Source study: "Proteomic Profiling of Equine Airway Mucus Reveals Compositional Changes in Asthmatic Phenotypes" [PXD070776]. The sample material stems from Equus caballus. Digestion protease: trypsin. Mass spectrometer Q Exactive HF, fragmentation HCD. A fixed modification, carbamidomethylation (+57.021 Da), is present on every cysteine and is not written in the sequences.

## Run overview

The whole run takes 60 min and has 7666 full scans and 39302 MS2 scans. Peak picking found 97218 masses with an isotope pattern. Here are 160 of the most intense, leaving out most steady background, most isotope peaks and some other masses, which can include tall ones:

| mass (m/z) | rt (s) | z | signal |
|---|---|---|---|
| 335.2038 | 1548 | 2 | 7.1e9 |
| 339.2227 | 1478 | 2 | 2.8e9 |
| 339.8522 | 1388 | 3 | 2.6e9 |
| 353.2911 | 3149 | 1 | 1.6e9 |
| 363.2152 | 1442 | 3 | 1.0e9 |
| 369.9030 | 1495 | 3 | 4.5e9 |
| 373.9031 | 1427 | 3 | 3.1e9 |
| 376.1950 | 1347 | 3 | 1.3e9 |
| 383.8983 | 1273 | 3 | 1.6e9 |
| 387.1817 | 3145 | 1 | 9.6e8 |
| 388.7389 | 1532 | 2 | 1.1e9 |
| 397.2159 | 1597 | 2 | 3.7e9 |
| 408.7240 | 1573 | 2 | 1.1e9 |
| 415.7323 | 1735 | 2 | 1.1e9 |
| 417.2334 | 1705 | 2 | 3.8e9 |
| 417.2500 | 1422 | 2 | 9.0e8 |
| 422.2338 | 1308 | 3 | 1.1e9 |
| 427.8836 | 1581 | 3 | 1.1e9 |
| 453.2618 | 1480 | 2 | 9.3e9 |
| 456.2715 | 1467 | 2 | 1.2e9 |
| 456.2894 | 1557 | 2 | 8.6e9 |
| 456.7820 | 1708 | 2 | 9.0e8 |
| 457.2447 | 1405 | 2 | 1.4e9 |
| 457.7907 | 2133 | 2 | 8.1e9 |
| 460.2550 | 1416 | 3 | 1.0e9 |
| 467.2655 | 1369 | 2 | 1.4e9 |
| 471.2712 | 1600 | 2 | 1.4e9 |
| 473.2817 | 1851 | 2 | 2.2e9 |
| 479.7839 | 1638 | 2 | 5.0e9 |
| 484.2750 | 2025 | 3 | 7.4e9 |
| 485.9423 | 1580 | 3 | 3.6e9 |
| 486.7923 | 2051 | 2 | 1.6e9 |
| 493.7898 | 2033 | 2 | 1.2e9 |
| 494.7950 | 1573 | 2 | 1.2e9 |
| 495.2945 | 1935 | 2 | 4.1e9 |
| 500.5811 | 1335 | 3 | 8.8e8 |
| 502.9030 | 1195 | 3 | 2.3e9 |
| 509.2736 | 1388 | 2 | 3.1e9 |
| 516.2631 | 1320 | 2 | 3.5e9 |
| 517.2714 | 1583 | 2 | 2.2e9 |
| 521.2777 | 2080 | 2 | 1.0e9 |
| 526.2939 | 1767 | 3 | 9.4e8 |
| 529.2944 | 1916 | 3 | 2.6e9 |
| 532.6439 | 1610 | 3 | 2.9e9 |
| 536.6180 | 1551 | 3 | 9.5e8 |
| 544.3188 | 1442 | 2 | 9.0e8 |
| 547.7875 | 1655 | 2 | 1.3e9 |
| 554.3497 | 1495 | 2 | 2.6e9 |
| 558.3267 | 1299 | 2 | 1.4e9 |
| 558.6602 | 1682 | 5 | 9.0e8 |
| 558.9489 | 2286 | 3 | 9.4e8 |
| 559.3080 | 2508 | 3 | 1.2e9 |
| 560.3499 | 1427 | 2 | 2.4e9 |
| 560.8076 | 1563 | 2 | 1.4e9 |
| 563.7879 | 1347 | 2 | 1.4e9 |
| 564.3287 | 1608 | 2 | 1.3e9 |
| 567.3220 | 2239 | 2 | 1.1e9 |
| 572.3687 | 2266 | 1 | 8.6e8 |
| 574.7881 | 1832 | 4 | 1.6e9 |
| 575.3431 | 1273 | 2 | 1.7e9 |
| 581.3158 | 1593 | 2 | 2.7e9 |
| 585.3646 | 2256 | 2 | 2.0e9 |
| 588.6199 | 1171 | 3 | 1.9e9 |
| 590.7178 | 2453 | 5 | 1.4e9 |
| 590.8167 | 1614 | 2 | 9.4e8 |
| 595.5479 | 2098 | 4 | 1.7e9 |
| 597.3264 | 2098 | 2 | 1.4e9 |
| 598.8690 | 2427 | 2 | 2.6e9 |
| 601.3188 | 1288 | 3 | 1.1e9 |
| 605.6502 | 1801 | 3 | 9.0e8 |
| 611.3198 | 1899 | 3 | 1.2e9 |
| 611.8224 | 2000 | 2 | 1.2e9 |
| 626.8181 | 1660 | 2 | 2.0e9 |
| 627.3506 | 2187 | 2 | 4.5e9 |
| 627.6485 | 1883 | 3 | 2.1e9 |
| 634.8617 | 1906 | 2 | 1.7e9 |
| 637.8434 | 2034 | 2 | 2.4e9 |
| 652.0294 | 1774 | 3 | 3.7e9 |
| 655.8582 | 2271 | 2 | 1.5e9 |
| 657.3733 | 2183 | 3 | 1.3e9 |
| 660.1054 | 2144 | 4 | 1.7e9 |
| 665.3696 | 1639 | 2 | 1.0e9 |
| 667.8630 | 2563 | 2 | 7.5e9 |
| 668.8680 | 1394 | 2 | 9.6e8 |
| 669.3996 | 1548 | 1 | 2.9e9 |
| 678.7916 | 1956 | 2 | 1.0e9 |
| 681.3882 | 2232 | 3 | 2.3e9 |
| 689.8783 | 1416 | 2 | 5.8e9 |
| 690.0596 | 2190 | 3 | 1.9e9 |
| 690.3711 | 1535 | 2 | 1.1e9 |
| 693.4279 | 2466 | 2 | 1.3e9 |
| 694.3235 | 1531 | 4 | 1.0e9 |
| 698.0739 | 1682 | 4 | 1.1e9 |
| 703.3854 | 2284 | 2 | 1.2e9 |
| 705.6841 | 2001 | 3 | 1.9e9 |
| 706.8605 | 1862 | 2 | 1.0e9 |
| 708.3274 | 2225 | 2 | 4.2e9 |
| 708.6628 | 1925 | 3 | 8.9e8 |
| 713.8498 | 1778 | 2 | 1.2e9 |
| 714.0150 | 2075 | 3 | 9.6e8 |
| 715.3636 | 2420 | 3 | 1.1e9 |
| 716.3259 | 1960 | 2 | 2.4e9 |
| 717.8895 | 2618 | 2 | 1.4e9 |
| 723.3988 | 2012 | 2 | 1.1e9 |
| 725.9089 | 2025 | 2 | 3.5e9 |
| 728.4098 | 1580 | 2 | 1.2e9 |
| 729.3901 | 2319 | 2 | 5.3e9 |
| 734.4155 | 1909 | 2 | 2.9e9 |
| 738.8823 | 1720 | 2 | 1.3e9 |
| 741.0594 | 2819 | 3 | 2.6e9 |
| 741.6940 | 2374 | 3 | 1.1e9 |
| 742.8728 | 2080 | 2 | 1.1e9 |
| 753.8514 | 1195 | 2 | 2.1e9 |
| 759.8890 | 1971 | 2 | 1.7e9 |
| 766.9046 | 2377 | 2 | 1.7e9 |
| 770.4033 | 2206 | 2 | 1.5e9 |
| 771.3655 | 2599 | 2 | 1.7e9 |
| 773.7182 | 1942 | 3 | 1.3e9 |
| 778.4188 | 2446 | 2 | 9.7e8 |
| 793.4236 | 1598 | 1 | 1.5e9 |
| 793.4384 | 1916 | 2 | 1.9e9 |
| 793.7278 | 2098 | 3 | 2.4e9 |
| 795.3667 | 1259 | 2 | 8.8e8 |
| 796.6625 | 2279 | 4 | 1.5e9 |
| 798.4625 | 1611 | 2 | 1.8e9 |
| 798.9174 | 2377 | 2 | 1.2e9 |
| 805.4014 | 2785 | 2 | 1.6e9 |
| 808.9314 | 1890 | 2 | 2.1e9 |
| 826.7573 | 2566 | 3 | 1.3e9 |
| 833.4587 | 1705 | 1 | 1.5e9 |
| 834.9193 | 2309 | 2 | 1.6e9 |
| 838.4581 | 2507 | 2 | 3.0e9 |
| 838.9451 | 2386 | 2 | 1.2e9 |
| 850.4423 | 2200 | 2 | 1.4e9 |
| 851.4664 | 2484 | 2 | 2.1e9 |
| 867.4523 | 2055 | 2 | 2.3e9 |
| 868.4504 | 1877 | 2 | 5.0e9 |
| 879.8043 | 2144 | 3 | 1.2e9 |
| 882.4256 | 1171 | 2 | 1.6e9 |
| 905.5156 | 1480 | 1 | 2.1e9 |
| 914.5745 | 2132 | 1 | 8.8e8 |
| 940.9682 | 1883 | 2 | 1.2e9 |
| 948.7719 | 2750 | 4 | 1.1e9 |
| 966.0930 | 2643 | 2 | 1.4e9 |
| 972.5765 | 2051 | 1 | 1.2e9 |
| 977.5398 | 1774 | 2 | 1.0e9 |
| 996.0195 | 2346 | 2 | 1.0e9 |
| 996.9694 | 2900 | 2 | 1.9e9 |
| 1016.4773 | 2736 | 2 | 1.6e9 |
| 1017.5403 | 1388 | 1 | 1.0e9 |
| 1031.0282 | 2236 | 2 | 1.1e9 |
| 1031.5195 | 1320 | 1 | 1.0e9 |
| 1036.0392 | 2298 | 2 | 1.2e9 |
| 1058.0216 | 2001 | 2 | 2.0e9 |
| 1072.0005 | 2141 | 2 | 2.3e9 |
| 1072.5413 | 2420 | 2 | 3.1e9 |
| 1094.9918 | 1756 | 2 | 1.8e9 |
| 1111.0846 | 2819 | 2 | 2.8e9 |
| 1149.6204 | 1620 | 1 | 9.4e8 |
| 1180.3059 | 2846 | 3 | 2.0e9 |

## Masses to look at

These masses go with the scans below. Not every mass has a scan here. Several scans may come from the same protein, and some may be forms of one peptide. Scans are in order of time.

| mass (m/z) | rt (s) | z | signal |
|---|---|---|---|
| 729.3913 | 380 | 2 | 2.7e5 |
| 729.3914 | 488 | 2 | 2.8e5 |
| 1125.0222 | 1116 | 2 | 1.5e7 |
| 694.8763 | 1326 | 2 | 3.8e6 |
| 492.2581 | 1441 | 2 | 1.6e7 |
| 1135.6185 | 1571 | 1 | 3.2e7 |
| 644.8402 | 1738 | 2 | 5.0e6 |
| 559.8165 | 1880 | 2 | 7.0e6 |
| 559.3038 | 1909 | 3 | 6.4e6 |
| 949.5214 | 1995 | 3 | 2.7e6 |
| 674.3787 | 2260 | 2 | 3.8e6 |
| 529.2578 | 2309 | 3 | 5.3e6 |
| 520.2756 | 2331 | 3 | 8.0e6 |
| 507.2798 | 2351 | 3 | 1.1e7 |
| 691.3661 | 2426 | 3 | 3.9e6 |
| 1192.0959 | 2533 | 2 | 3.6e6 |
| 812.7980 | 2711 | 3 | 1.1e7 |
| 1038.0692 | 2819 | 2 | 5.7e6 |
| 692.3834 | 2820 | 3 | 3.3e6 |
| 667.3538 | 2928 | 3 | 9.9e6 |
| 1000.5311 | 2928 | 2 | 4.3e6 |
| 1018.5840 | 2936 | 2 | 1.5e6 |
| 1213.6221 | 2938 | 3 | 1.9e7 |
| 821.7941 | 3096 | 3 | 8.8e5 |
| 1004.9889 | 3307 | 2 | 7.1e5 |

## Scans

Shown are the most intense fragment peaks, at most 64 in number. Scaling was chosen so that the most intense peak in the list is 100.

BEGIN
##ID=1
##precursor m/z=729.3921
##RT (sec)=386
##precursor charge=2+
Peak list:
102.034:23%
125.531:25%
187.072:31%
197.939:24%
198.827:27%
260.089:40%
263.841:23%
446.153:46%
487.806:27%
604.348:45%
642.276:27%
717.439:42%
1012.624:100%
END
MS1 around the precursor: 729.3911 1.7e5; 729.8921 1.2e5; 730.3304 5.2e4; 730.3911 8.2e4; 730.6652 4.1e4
Possible peptides:
#1 M[+15.9949]HGAGTPAISSRVR via the M+2 peak, 40%
Labelled peaks: y5 = 604.348 | y6 = 717.439

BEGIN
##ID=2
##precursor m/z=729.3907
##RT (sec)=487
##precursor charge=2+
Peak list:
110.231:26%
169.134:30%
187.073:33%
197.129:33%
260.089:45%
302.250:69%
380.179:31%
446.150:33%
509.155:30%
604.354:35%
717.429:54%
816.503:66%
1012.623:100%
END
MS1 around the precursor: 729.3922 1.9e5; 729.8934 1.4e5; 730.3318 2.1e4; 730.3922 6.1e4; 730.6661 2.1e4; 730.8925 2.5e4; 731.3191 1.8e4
Possible peptides:
#1 M[+15.9949]HGAGTPAISSRVR via the M+2 peak, 45%
Labelled peaks: y5 = 604.354 | y6 = 717.429

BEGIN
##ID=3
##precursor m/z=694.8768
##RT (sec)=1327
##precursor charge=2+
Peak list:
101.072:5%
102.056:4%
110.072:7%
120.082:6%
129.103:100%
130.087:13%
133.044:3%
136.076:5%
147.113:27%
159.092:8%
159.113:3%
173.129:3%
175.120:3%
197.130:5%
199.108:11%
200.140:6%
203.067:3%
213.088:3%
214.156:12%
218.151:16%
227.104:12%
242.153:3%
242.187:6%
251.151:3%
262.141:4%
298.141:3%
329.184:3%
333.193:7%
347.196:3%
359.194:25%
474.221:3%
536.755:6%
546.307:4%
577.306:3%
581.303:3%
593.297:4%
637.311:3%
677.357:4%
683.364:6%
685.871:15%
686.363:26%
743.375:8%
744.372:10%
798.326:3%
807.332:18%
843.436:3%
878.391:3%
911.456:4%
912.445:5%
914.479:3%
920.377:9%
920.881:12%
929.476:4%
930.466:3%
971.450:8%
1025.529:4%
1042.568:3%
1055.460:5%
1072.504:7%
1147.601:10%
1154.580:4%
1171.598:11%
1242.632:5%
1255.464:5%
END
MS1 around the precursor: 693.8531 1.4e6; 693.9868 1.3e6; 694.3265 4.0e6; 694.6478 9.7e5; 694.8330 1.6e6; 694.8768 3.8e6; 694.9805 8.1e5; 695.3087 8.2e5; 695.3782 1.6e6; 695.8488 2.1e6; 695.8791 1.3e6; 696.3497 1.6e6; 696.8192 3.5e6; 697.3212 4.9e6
Possible peptides:
#1 QISSLRDEIEAK, 99%
Labelled peaks: a1 = 101.072 | immonium E = 102.056 | y1-H2O = 129.103 | y1-NH3 = 130.087 | y1 = 147.113 | y2-H2O = 200.140 | a2 = 214.156 | y2 = 218.151 | b2 = 242.153 | b3 = 329.184 | y3 = 347.196 | b10-H2O 2+ = 577.306 | parent-H2O 2+ = 685.871 | parent-NH3 2+ = 686.363 | y7-NH3 = 843.436 | b8-H2O = 911.456 | b8-NH3 = 912.445 | b8 = 929.476 | b9-NH3 = 1025.529 | b9 = 1042.568 | y10 = 1147.601 | b10-NH3 = 1154.580 | b10 = 1171.598 | b11 = 1242.632

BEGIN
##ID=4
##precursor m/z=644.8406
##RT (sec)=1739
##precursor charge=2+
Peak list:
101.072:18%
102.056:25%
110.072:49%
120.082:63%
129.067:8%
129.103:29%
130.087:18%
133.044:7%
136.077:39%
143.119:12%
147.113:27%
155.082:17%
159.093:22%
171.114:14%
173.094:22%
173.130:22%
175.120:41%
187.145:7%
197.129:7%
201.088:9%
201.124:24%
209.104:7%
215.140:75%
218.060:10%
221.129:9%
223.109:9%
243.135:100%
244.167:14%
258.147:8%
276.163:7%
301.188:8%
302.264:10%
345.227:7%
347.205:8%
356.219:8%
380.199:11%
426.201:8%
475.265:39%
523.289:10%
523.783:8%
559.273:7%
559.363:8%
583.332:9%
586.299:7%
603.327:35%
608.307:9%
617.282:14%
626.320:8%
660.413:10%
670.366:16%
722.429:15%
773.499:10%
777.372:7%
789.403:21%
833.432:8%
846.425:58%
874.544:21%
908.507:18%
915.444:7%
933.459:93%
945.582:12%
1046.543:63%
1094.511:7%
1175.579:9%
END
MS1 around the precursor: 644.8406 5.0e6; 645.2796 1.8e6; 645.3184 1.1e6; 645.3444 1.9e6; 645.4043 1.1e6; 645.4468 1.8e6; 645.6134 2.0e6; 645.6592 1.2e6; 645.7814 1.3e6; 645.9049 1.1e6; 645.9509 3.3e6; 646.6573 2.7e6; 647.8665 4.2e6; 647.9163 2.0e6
Possible peptides:
#1 LELSGWQGAATR, 99%
Labelled peaks: immonium Q = 101.072 | immonium E = 102.056 | GA internal = 129.067 | AT-H2O internal = 155.082 | immonium W = 159.093 | AT internal = 173.094 | LS-CO internal = 173.130 | y1 = 175.120 | LS internal = 201.124 | a2 = 215.140 | b2 = 243.135 | LSG internal = 258.147 | y3 = 347.205 | b3 = 356.219 | y5 = 475.265 | y6-NH3 = 586.299 | y6 = 603.327 | y7 = 789.403 | y8 = 846.425 | y9-H2O = 915.444 | y9 = 933.459 | y10 = 1046.543 | y11 = 1175.579

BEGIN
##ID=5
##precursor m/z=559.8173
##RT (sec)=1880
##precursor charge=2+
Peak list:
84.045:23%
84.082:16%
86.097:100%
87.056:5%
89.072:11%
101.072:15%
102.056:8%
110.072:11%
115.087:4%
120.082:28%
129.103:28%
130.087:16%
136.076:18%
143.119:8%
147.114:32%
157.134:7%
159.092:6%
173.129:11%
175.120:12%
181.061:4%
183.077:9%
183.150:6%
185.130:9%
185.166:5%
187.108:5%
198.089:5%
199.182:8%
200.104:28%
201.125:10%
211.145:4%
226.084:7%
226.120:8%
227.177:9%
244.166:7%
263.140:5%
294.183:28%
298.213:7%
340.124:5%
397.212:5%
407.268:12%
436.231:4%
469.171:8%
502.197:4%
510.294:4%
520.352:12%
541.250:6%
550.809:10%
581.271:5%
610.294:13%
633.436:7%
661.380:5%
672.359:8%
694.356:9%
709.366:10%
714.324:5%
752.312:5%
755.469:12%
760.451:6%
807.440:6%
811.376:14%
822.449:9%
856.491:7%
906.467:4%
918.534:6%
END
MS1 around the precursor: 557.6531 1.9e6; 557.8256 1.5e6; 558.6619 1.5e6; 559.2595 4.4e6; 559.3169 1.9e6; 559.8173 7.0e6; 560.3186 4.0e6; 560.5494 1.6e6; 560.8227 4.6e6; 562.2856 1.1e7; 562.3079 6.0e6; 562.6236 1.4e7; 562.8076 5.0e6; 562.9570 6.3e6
Possible peptides:
#1 QNNEILLFK, 99%
Labelled peaks: immonium E-H2O = 84.045 | immonium K-NH3 = 84.082 | immonium L/I = 86.097 | immonium N = 87.056 | a1 = 101.072 | immonium E = 102.056 | immonium F = 120.082 | y1-H2O = 129.103 | y1-NH3 = 130.087 | y1 = 147.114 | IL-CO internal = 199.182 | b2-NH3 = 226.084 | IL internal = 227.177 | y2 = 294.183 | b3-NH3 = 340.124 | y3 = 407.268 | b4-NH3 = 469.171 | y4 = 520.352 | parent-H2O 2+ = 550.809 | b5-H2O = 581.271 | y5 = 633.436 | b6-H2O = 694.356 | b7-H2O = 807.440

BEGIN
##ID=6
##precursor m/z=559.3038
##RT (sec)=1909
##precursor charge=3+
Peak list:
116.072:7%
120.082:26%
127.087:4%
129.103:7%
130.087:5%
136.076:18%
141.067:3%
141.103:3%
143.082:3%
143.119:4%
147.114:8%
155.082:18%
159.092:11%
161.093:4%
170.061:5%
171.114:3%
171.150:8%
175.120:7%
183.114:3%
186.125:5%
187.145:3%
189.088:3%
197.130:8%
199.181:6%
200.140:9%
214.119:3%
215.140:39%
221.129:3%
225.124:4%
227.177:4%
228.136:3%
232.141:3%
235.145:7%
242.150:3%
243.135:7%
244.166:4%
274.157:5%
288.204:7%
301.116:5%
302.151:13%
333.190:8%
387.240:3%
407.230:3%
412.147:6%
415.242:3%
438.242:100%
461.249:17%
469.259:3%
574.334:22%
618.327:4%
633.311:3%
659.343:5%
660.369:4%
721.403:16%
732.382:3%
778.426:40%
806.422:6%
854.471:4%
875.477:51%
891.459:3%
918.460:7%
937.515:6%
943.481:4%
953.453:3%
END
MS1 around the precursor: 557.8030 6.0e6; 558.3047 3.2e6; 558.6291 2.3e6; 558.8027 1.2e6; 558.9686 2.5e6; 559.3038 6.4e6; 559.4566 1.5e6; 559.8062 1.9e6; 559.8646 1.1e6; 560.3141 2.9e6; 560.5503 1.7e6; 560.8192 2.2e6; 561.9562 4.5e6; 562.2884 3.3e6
Possible peptides:
#1 NLIQYVHFGQEGIR via the M+2 peak, 50%
Labelled peaks: immonium F = 120.082 | immonium Y = 136.076 | y1 = 175.120 | a2 = 200.140 | b2 = 228.136 | y2 = 288.204 | y7 = 806.422 | y8 = 943.481

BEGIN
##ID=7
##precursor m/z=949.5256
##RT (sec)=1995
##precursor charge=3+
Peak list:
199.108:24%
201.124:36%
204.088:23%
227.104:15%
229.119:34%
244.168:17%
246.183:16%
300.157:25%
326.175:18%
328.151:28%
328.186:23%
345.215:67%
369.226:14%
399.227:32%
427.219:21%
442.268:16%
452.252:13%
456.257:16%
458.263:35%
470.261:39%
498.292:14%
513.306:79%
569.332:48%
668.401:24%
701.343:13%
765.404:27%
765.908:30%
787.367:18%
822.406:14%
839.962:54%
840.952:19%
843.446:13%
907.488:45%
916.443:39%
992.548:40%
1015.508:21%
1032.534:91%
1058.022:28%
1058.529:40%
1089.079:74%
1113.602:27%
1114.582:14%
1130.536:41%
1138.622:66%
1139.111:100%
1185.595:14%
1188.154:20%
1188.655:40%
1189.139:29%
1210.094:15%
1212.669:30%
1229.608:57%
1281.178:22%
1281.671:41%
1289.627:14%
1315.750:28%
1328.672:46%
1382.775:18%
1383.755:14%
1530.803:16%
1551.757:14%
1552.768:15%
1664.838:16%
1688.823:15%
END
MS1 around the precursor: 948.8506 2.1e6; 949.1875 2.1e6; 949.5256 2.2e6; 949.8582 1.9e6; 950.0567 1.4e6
Possible peptides:
#1 AVLGEVVLYSGARPPSQQPGPEVPAPTK via the M+2 peak, 90%
Labelled peaks: LGE internal = 300.157 | PEV internal = 326.175 | y3-NH3 = 328.186 | y3 = 345.215 | y4-NH3 = 399.227 | a5 = 442.268 | b5-H2O = 452.252 | b5 = 470.261 | y5 = 513.306 | b6 = 569.332 | b7 = 668.401 | y15 2+ = 765.404 | y15 2+ isotope = 765.908 | y18 2+ = 907.488 | y10 = 992.548 | y20 2+ = 1032.534 | y21 2+ = 1089.079 | y22 2+ = 1138.622 | y23 2+ = 1188.154 | y23 2+ isotope = 1188.655 | y25 2+ = 1281.178 | y25 2+ isotope = 1281.671 | b13 = 1315.750

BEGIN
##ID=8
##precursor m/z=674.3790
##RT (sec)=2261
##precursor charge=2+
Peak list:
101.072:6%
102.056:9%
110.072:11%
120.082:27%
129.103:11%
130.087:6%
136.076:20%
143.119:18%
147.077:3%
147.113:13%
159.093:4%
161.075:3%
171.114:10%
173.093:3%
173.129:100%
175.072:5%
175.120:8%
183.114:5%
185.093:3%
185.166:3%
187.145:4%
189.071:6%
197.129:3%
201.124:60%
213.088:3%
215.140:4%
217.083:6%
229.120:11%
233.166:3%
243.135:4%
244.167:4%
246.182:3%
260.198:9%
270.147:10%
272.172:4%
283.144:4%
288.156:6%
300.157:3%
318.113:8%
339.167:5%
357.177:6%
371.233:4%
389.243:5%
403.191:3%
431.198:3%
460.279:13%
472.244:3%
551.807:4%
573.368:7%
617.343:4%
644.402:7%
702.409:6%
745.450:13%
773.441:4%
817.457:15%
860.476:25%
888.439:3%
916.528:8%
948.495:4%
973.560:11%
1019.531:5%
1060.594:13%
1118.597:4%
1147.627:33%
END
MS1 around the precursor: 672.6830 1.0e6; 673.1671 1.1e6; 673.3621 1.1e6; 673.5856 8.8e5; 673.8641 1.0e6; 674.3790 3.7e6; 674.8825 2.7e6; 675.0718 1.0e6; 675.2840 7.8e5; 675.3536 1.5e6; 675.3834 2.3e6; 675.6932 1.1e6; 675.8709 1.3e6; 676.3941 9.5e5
Possible peptides:
#1 SLSSLDTALAELK, 99%
Labelled peaks: immonium E = 102.056 | y1-H2O = 129.103 | y1-NH3 = 130.087 | SS-CO internal = 147.077 | y1 = 147.113 | TA internal = 173.093 | a2 = 173.129 | SS internal = 175.072 | b2-H2O = 183.114 | b2 = 201.124 | EL-CO internal = 215.140 | DT internal = 217.083 | LD internal = 229.120 | EL internal = 243.135 | y2 = 260.198 | b3-H2O = 270.147 | b3 = 288.156 | b4-H2O = 357.177 | y3-H2O = 371.233 | y3 = 389.243 | y4 = 460.279 | y5 = 573.368 | y6 = 644.402 | y7 = 745.450 | y8 = 860.476 | y9 = 973.560 | y10 = 1060.594 | y11 = 1147.627

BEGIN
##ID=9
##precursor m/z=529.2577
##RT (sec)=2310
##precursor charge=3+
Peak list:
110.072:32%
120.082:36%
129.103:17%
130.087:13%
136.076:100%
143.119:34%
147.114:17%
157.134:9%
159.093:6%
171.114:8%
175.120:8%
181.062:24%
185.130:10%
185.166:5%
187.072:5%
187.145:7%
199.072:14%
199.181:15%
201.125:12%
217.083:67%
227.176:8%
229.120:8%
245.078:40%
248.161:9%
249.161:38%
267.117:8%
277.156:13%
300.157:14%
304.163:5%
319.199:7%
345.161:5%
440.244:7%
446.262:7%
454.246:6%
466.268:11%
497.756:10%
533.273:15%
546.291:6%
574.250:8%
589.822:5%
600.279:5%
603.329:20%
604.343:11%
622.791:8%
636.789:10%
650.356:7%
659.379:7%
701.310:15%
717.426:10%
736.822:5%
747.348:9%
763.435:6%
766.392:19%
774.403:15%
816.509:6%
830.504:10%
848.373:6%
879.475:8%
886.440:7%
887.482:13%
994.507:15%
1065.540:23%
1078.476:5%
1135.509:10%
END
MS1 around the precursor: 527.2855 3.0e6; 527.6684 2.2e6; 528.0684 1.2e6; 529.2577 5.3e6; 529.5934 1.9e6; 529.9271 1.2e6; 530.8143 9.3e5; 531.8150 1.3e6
Possible peptides:
#1 DEYLADLYHFATK, 99%
Labelled peaks: immonium H = 110.072 | immonium F = 120.082 | y1-H2O = 129.103 | y1-NH3 = 130.087 | immonium Y = 136.076 | y1 = 147.114 | LA-CO internal = 157.134 | LA internal = 185.130 | AD internal = 187.072 | DL-CO internal = 201.125 | a2 = 217.083 | DL internal = 229.120 | b2 = 245.078 | y2 = 248.161 | YL-CO internal = 249.161 | YL internal = 277.156 | LAD internal = 300.157 | y3 = 319.199 | y7 2+ = 440.244 | y4 = 466.268 | y8 2+ = 497.756 | y9 2+ = 533.273 | b5-H2O = 574.250 | y10 2+ = 589.822 | y5 = 603.329 | y6 = 766.392 | y7 = 879.475 | y8 = 994.507 | y9 = 1065.540

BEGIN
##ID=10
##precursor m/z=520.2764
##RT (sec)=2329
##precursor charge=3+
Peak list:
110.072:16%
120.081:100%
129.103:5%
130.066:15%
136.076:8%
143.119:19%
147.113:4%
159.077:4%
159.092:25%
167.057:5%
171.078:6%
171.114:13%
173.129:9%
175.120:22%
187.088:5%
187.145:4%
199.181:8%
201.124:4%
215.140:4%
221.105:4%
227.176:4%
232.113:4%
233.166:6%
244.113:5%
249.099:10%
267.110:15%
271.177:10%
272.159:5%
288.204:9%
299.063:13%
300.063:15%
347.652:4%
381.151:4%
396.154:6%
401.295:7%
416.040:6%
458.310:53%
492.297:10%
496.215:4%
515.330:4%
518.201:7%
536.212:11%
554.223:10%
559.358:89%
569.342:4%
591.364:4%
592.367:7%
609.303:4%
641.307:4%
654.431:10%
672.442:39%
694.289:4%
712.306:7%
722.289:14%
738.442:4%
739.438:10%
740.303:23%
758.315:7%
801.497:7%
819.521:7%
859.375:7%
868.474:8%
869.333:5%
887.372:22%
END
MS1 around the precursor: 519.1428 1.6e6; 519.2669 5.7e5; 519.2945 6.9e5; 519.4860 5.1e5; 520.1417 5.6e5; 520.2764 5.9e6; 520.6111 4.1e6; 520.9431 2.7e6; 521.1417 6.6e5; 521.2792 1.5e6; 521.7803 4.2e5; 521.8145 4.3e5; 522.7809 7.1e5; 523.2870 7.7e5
Possible peptides:
#1 EHEGTWFLTGILR, 99%
Labelled peaks: immonium H = 110.072 | immonium F = 120.081 | GI-CO internal = 143.119 | GT internal = 159.077 | immonium W = 159.092 | GI internal = 171.114 | y1 = 175.120 | LT-CO internal = 187.145 | IL-CO internal = 199.181 | LT internal = 215.140 | IL internal = 227.176 | b2-H2O = 249.099 | b2 = 267.110 | y2-NH3 = 271.177 | y2 = 288.204 | b3 = 396.154 | y4 = 458.310 | b5-H2O = 536.212 | b5 = 554.223 | y5 = 559.358 | y6-H2O = 654.431 | y6 = 672.442 | a6 = 712.306 | b6-H2O = 722.289 | b6 = 740.303 | y7-H2O = 801.497 | a7 = 859.375 | b7 = 887.372

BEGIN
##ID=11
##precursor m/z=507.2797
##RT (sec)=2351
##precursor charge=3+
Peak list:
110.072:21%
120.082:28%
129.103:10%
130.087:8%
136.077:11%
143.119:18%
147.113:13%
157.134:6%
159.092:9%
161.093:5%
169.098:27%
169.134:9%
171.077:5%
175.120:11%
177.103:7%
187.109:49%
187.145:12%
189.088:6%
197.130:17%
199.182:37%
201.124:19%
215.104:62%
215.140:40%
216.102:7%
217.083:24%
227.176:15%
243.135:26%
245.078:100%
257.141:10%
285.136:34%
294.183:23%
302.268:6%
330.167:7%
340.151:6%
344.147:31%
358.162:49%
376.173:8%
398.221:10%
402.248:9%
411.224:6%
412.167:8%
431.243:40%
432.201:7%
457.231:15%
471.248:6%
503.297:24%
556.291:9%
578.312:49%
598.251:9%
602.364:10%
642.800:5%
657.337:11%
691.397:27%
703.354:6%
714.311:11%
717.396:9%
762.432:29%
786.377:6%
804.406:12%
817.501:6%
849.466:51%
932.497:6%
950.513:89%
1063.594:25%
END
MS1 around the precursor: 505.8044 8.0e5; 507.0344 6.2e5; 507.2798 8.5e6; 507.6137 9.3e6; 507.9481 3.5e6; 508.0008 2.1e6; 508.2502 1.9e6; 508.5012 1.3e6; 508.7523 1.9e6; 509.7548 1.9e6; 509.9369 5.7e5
Possible peptides:
#1 VDELITSAIFHFK, 99%
Labelled peaks: immonium H = 110.072 | immonium F = 120.082 | y1-H2O = 129.103 | y1-NH3 = 130.087 | y1 = 147.113 | TS-CO internal = 161.093 | TS-H2O internal = 171.077 | a2 = 187.109 | IT-CO internal = 187.145 | TS internal = 189.088 | IT-H2O internal = 197.130 | LI-CO internal = 199.182 | b2 = 215.104 | IT internal = 215.140 | DE-CO internal = 217.083 | LI internal = 227.176 | EL internal = 243.135 | DE internal = 245.078 | FH-CO internal = 257.141 | FH internal = 285.136 | y2 = 294.183 | DEL-H2O internal = 340.151 | b3 = 344.147 | DEL internal = 358.162 | IFH internal = 398.221 | y3 = 431.243 | b4 = 457.231 | DELI internal = 471.248 | y4 = 578.312 | y5 = 691.397 | y6 = 762.432 | y7 = 849.466 | y8-H2O = 932.497 | y8 = 950.513 | y9 = 1063.594

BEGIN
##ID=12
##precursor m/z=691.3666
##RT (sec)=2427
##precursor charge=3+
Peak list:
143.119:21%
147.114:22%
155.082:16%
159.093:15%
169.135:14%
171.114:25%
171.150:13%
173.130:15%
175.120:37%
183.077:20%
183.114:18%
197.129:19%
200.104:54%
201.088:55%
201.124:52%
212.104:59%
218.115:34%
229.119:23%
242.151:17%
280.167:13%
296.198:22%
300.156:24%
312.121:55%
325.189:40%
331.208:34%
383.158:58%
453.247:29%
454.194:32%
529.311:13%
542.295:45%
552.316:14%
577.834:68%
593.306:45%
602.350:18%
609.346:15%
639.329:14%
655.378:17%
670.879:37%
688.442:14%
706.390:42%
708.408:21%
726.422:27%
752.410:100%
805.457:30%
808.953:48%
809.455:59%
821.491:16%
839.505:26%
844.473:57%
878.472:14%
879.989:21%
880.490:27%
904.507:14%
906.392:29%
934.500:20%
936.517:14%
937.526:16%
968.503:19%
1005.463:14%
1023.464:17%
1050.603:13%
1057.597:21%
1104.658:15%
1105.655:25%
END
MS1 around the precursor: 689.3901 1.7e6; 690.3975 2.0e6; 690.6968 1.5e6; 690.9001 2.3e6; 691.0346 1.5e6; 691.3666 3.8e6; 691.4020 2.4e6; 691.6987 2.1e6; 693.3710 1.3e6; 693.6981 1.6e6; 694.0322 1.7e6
Possible peptides:
#1 EGETQHIVEIEVIFDGVR via the M+2 peak, 90%
Labelled peaks: y1 = 175.120 | y3 = 331.208 | y5 = 593.306 | y6 = 706.390 | y7 = 805.457 | y8 = 934.500 | b9-H2O = 1005.463 | b9 = 1023.464

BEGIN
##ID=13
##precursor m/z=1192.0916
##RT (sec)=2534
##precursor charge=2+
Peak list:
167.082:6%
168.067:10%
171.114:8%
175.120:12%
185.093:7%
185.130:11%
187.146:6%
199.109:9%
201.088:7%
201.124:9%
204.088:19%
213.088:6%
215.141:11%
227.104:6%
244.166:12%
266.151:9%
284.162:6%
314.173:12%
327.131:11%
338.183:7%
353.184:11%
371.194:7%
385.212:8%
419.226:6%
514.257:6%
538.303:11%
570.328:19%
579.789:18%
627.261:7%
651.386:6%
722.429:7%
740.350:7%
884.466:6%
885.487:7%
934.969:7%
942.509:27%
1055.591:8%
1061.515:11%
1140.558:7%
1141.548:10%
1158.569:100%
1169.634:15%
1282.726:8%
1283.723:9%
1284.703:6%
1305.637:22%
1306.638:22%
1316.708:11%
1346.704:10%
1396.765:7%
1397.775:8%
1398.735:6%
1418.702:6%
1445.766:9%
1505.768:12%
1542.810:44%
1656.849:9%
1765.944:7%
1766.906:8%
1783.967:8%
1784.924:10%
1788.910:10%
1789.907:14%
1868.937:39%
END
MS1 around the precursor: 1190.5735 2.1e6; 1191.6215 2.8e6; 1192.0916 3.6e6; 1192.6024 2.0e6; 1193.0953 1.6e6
Possible peptides:
#1 ALEAEPDNPEFNIGYAITVYR via the M+1 peak, 99%
Labelled peaks: y1 = 175.120 | b2 = 185.130 | b3 = 314.173 | PDN internal = 327.131 | y2 = 338.183 | b4 = 385.212 | b5 = 514.257 | y4 = 538.303 | y5 = 651.386 | y6 = 722.429 | y7 = 885.487 | y16 2+ = 934.969 | y8 = 942.509 | y9 = 1055.591 | y10 = 1169.634 | y11 = 1316.708 | y12 = 1445.766 | y13 = 1542.810 | y14 = 1656.849 | y16 = 1868.937

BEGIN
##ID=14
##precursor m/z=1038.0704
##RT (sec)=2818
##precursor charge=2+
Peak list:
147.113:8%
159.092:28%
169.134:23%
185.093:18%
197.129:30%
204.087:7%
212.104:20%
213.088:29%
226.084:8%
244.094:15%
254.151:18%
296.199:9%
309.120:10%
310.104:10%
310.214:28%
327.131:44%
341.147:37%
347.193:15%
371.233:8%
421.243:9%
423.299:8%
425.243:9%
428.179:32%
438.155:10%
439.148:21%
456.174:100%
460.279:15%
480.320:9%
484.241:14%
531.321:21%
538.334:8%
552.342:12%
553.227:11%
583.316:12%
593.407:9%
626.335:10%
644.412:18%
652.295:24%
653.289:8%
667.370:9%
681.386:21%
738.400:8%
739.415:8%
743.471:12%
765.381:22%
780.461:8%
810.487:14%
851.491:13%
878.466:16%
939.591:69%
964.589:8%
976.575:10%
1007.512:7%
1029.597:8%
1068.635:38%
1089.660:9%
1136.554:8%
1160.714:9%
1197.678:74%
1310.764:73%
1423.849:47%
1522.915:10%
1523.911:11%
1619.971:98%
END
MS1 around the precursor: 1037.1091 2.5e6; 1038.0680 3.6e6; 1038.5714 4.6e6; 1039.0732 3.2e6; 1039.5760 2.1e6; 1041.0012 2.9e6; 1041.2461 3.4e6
Possible peptides:
#1 DPNEPVLLEEPVVLALAEK, 99%
Labelled peaks: y1 = 147.113 | PV-CO internal = 169.134 | a2 = 185.093 | PV internal = 197.129 | PN internal = 212.104 | b2 = 213.088 | NE-H2O internal = 226.084 | NE internal = 244.094 | PVV internal = 296.199 | b3-H2O = 309.120 | b3-NH3 = 310.104 | PVL internal = 310.214 | b3 = 327.131 | PNE internal = 341.147 | y3 = 347.193 | PVLL internal = 423.299 | EPVV internal = 425.243 | a4 = 428.179 | b4-NH3 = 439.148 | b4 = 456.174 | y4 = 460.279 | PVVLA internal = 480.320 | y5 = 531.321 | PVLLE internal = 552.342 | b5 = 553.227 | PVVLAL internal = 593.407 | b6 = 652.295 | PVLLEE internal = 681.386 | y7 = 743.471 | b7 = 765.381 | y15 2+ = 810.487 | b8 = 878.466 | y9 = 939.591 | b9 = 1007.512 | y10 = 1068.635 | b10 = 1136.554 | y11 = 1197.678 | y12 = 1310.764 | y13 = 1423.849 | y14 = 1522.915 | y14 isotope = 1523.911 | y15 = 1619.971

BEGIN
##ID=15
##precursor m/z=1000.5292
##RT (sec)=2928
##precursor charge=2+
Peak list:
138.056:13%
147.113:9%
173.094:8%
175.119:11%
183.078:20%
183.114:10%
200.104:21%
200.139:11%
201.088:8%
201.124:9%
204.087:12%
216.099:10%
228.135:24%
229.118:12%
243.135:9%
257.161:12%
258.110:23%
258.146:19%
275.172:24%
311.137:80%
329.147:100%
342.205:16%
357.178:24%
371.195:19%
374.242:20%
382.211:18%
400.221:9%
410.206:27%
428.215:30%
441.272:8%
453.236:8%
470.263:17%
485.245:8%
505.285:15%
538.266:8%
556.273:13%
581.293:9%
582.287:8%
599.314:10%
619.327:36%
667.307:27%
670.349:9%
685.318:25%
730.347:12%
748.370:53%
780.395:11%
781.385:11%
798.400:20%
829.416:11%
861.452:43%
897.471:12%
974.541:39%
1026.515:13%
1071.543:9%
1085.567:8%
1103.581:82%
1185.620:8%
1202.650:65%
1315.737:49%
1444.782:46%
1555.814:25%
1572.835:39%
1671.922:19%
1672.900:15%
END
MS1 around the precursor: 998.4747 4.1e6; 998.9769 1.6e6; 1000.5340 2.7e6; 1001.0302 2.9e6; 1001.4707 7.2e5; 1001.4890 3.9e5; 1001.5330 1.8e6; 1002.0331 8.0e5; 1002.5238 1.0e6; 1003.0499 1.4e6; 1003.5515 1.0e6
Possible peptides:
#1 EAQVQELVELIENMVQK, 99%
Labelled peaks: y1 = 147.113 | a2 = 173.094 | b2-H2O = 183.078 | AQ internal = 200.104 | QV-CO internal = 200.139 | b2 = 201.088 | VE-CO internal = 201.124 | QV internal = 228.135 | VE internal = 229.118 | EL internal = 243.135 | y2-H2O = 257.161 | QE internal = 258.110 | y2-NH3 = 258.146 | y2 = 275.172 | b3-H2O = 311.137 | b3 = 329.147 | ELV internal = 342.205 | VQE internal = 357.178 | QEL internal = 371.195 | y3 = 374.242 | a4 = 400.221 | b4-H2O = 410.206 | b4 = 428.215 | VQEL internal = 470.263 | y4 = 505.285 | b5-H2O = 538.266 | b5 = 556.273 | y5 = 619.327 | b6-H2O = 667.307 | b6 = 685.318 | y6 = 748.370 | b7-H2O = 780.395 | b7 = 798.400 | y7 = 861.452 | b8 = 897.471 | y8 = 974.541 | b9 = 1026.515 | y9-H2O = 1085.567 | y9 = 1103.581 | y10-NH3 = 1185.620 | y10 = 1202.650 | y11 = 1315.737 | y12 = 1444.782 | y13-NH3 = 1555.814 | y13 = 1572.835 | y14 = 1671.922

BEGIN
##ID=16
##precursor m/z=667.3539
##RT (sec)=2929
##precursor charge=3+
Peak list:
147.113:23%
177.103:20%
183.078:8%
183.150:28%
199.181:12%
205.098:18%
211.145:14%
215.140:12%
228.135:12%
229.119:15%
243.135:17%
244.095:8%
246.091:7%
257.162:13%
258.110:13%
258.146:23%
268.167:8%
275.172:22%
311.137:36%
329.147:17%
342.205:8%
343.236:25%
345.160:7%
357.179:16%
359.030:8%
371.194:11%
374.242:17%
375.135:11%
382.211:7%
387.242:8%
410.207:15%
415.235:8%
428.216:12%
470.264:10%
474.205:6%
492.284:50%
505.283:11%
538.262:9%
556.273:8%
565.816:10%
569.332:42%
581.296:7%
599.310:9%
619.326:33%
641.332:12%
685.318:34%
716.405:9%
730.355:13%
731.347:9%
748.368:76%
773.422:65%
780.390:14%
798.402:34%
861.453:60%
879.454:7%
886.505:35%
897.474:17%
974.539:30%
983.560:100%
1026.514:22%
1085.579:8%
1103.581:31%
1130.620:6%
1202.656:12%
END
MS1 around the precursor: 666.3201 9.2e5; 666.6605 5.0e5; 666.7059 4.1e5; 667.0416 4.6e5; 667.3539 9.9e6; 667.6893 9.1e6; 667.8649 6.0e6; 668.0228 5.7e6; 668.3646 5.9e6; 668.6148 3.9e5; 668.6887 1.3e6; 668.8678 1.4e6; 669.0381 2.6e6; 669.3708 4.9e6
The same neutral mass as scan 15, at another charge and at about the same time. The peaks in common include that scan's y3, y4, y5, y6, y7, y8, y9 and y10.
Possible peptides:
#1 EAQVQELVELIENMVQK, 99%
Labelled peaks: y1 = 147.113 | b2-H2O = 183.078 | EL-CO internal = 215.140 | QV internal = 228.135 | VE internal = 229.119 | EL internal = 243.135 | EN internal = 244.095 | NM internal = 246.091 | y2-H2O = 257.162 | QE internal = 258.110 | y2-NH3 = 258.146 | y2 = 275.172 | b3-H2O = 311.137 | b3 = 329.147 | ELV internal = 342.205 | NMV internal = 345.160 | VQE internal = 357.179 | QEL internal = 371.194 | y3 = 374.242 | ENM internal = 375.135 | b4-H2O = 410.207 | b4 = 428.216 | VQEL internal = 470.264 | ENMV internal = 474.205 | y4 = 505.283 | b5-H2O = 538.262 | b5 = 556.273 | y5 = 619.326 | b6 = 685.318 | y6-H2O = 730.355 | y6-NH3 = 731.347 | y6 = 748.368 | b7-H2O = 780.390 | b7 = 798.402 | y7 = 861.453 | b8-H2O = 879.454 | b8 = 897.474 | y8 = 974.539 | b9 = 1026.514 | y9-H2O = 1085.579 | y9 = 1103.581 | y10 = 1202.656
Further peaks fit a co-eluting peptide: GFFPLGFPEPVK (2+), giving b2 = 205.098 | y3 = 343.236 | y5 = 569.332 | y6 = 716.405 | y7 = 773.422 | y8 = 886.505 | y9 = 983.560

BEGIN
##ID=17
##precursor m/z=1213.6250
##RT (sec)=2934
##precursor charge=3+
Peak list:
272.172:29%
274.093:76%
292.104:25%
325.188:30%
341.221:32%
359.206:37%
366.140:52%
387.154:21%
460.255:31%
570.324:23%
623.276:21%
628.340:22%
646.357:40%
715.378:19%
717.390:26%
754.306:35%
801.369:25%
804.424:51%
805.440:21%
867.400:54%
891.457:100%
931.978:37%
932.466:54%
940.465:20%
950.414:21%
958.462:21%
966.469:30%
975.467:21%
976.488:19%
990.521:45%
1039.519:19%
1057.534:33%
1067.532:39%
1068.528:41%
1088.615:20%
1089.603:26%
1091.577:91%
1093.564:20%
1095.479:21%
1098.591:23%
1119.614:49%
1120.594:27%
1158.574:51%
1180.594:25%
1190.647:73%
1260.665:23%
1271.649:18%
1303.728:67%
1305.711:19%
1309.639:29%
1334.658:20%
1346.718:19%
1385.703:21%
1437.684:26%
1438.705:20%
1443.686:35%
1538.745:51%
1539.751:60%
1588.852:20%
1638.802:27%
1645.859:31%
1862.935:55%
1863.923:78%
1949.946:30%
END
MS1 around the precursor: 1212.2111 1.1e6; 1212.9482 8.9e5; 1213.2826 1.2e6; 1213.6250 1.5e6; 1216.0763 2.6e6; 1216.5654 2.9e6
Possible peptides: no peptide assigned

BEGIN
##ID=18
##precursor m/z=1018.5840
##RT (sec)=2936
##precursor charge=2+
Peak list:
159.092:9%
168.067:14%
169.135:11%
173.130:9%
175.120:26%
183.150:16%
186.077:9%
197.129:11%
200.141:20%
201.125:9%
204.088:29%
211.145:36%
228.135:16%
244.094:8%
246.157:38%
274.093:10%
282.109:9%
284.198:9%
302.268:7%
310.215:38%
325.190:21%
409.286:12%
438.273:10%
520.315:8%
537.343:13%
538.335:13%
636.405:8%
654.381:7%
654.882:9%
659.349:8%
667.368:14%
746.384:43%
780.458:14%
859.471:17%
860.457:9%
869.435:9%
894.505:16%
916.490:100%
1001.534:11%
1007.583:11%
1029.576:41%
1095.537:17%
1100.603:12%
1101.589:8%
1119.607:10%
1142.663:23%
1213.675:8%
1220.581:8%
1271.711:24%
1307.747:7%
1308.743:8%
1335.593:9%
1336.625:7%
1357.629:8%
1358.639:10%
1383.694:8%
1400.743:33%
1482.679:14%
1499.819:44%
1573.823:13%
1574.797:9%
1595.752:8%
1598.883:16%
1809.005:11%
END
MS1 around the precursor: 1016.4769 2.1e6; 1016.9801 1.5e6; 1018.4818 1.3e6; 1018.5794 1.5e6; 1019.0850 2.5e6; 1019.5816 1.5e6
Possible peptides:
#1 NLPLVVEELLGISNALDAR, 99%
Labelled peaks: IS-CO internal = 173.130 | y1 = 175.120 | LP-CO internal = 183.150 | a2 = 200.141 | IS internal = 201.125 | LP internal = 211.145 | b2 = 228.135 | y2 = 246.157 | LLG internal = 284.198 | PLV internal = 310.215 | b3 = 325.190 | PLVV internal = 409.286 | b4 = 438.273 | b5-NH3 = 520.315 | b5 = 537.343 | b6 = 636.405 | y6 = 659.349 | PLVVEE internal = 667.368 | y7 = 746.384 | y8 = 859.471 | b8 = 894.505 | y9 = 916.490 | b9 = 1007.583 | y10 = 1029.576 | y11 = 1142.663 | y12 = 1271.711 | y13 = 1400.743 | y14 = 1499.819 | y15 = 1598.883 | y17 = 1809.005

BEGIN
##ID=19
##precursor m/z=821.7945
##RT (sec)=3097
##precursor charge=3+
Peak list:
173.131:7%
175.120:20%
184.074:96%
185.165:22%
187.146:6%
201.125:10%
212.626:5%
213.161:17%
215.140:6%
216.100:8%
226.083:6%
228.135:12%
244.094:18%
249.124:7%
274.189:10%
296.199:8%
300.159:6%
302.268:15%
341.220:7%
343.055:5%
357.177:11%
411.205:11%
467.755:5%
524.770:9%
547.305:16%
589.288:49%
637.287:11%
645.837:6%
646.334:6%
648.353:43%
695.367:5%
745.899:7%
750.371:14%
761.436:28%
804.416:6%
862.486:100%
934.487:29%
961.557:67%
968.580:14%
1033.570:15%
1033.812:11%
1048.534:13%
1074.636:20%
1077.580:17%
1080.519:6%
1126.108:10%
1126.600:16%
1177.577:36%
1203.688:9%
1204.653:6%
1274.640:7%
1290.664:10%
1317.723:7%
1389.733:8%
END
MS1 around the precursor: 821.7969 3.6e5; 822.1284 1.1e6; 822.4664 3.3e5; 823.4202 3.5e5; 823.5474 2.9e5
Possible peptides: unidentified

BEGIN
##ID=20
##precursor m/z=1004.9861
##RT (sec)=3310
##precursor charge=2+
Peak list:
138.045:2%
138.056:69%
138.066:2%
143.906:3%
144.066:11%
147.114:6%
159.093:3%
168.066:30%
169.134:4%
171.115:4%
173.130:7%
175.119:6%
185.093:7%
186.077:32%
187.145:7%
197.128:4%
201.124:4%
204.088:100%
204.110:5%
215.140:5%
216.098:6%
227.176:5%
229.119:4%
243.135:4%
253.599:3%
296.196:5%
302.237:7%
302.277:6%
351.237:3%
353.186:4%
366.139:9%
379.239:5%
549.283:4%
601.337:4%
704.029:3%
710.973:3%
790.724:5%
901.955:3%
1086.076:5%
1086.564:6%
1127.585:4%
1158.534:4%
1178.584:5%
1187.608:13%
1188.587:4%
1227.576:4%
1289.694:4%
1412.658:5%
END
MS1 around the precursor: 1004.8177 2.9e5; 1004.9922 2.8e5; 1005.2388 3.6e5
Possible peptides: no confident match

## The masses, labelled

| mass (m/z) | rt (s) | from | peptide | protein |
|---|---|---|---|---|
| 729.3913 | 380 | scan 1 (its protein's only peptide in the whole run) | M[+15.9949]HGAGTPAISSRVR via the M+2 peak (only a guess) | FREM2, if the peptide is right (rests on one peptide) |
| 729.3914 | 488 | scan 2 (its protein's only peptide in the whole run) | M[+15.9949]HGAGTPAISSRVR via the M+2 peak (only a guess) | FREM2, if the peptide is right (rests on one peptide) |
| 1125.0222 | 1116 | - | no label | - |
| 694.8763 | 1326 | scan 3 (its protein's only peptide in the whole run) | QISSLRDEIEAK | KIF5B (rests on one peptide) |
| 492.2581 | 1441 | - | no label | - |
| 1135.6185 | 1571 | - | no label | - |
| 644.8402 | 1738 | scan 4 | LELSGWQGAATR | AGRN |
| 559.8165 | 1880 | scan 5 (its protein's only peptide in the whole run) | QNNEILLFK | CRP (rests on one peptide) |
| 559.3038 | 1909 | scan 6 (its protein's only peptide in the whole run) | NLIQYVHFGQEGIR via the M+2 peak (uncertain) | FREM2, if the peptide is right (rests on one peptide) |
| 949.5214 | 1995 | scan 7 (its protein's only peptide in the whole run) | AVLGEVVLYSGARPPSQQPGPEVPAPTK via the M+2 peak | VARS1 (rests on one peptide) |
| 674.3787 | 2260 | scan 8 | SLSSLDTALAELK | SH3BP1 |
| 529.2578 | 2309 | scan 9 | DEYLADLYHFATK | SH3BP1 |
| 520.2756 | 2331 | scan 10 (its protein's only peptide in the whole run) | EHEGTWFLTGILR | PROZ (rests on one peptide) |
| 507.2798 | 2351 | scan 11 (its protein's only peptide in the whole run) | VDELITSAIFHFK | IFIT5 (rests on one peptide) |
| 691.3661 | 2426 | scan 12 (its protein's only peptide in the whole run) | EGETQHIVEIEVIFDGVR via the M+2 peak | FREM2 (rests on one peptide) |
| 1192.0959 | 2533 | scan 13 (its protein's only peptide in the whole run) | ALEAEPDNPEFNIGYAITVYR via the M+1 peak | IFIT5 (rests on one peptide) |
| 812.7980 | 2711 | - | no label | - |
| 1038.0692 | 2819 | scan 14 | DPNEPVLLEEPVVLALAEK | AKR1A1 |
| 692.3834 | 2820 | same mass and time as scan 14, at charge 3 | DPNEPVLLEEPVVLALAEK | AKR1A1 |
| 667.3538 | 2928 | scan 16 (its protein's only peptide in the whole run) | EAQVQELVELIENMVQK | AIG1-type G domain-containing protein (A0A9L0R9I6) (rests on one peptide) |
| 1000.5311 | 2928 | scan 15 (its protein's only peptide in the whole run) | EAQVQELVELIENMVQK | AIG1-type G domain-containing protein (A0A9L0R9I6) (rests on one peptide) |
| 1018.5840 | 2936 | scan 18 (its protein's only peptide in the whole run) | NLPLVVEELLGISNALDAR | FREM2 (rests on one peptide) |
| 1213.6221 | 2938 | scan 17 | no label | - |
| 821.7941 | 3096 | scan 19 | no label | - |
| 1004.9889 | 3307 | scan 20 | no label | - |

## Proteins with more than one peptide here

- Scans 8 and 9: 2 peptides of SH3 domain binding protein 1 (SH3BP1, F6T530). These scans cover residues 205-217 and 239-251 of its 699 residues.
- Scans 11 and 13: 2 peptides of Interferon induced protein with tetratricopeptide repeats 5 (IFIT5, A0A9L0TSZ4). These scans cover residues 221-241 and 371-383 of its 537 residues.
- Scans 12 and 18: 2 peptides of FRAS1-related extracellular matrix protein 2 (FREM2, F6UMI7). These scans cover residues 187-205 and 2316-2333 of its 3174 residues. Scans 1, 2 and 6 may belong here too.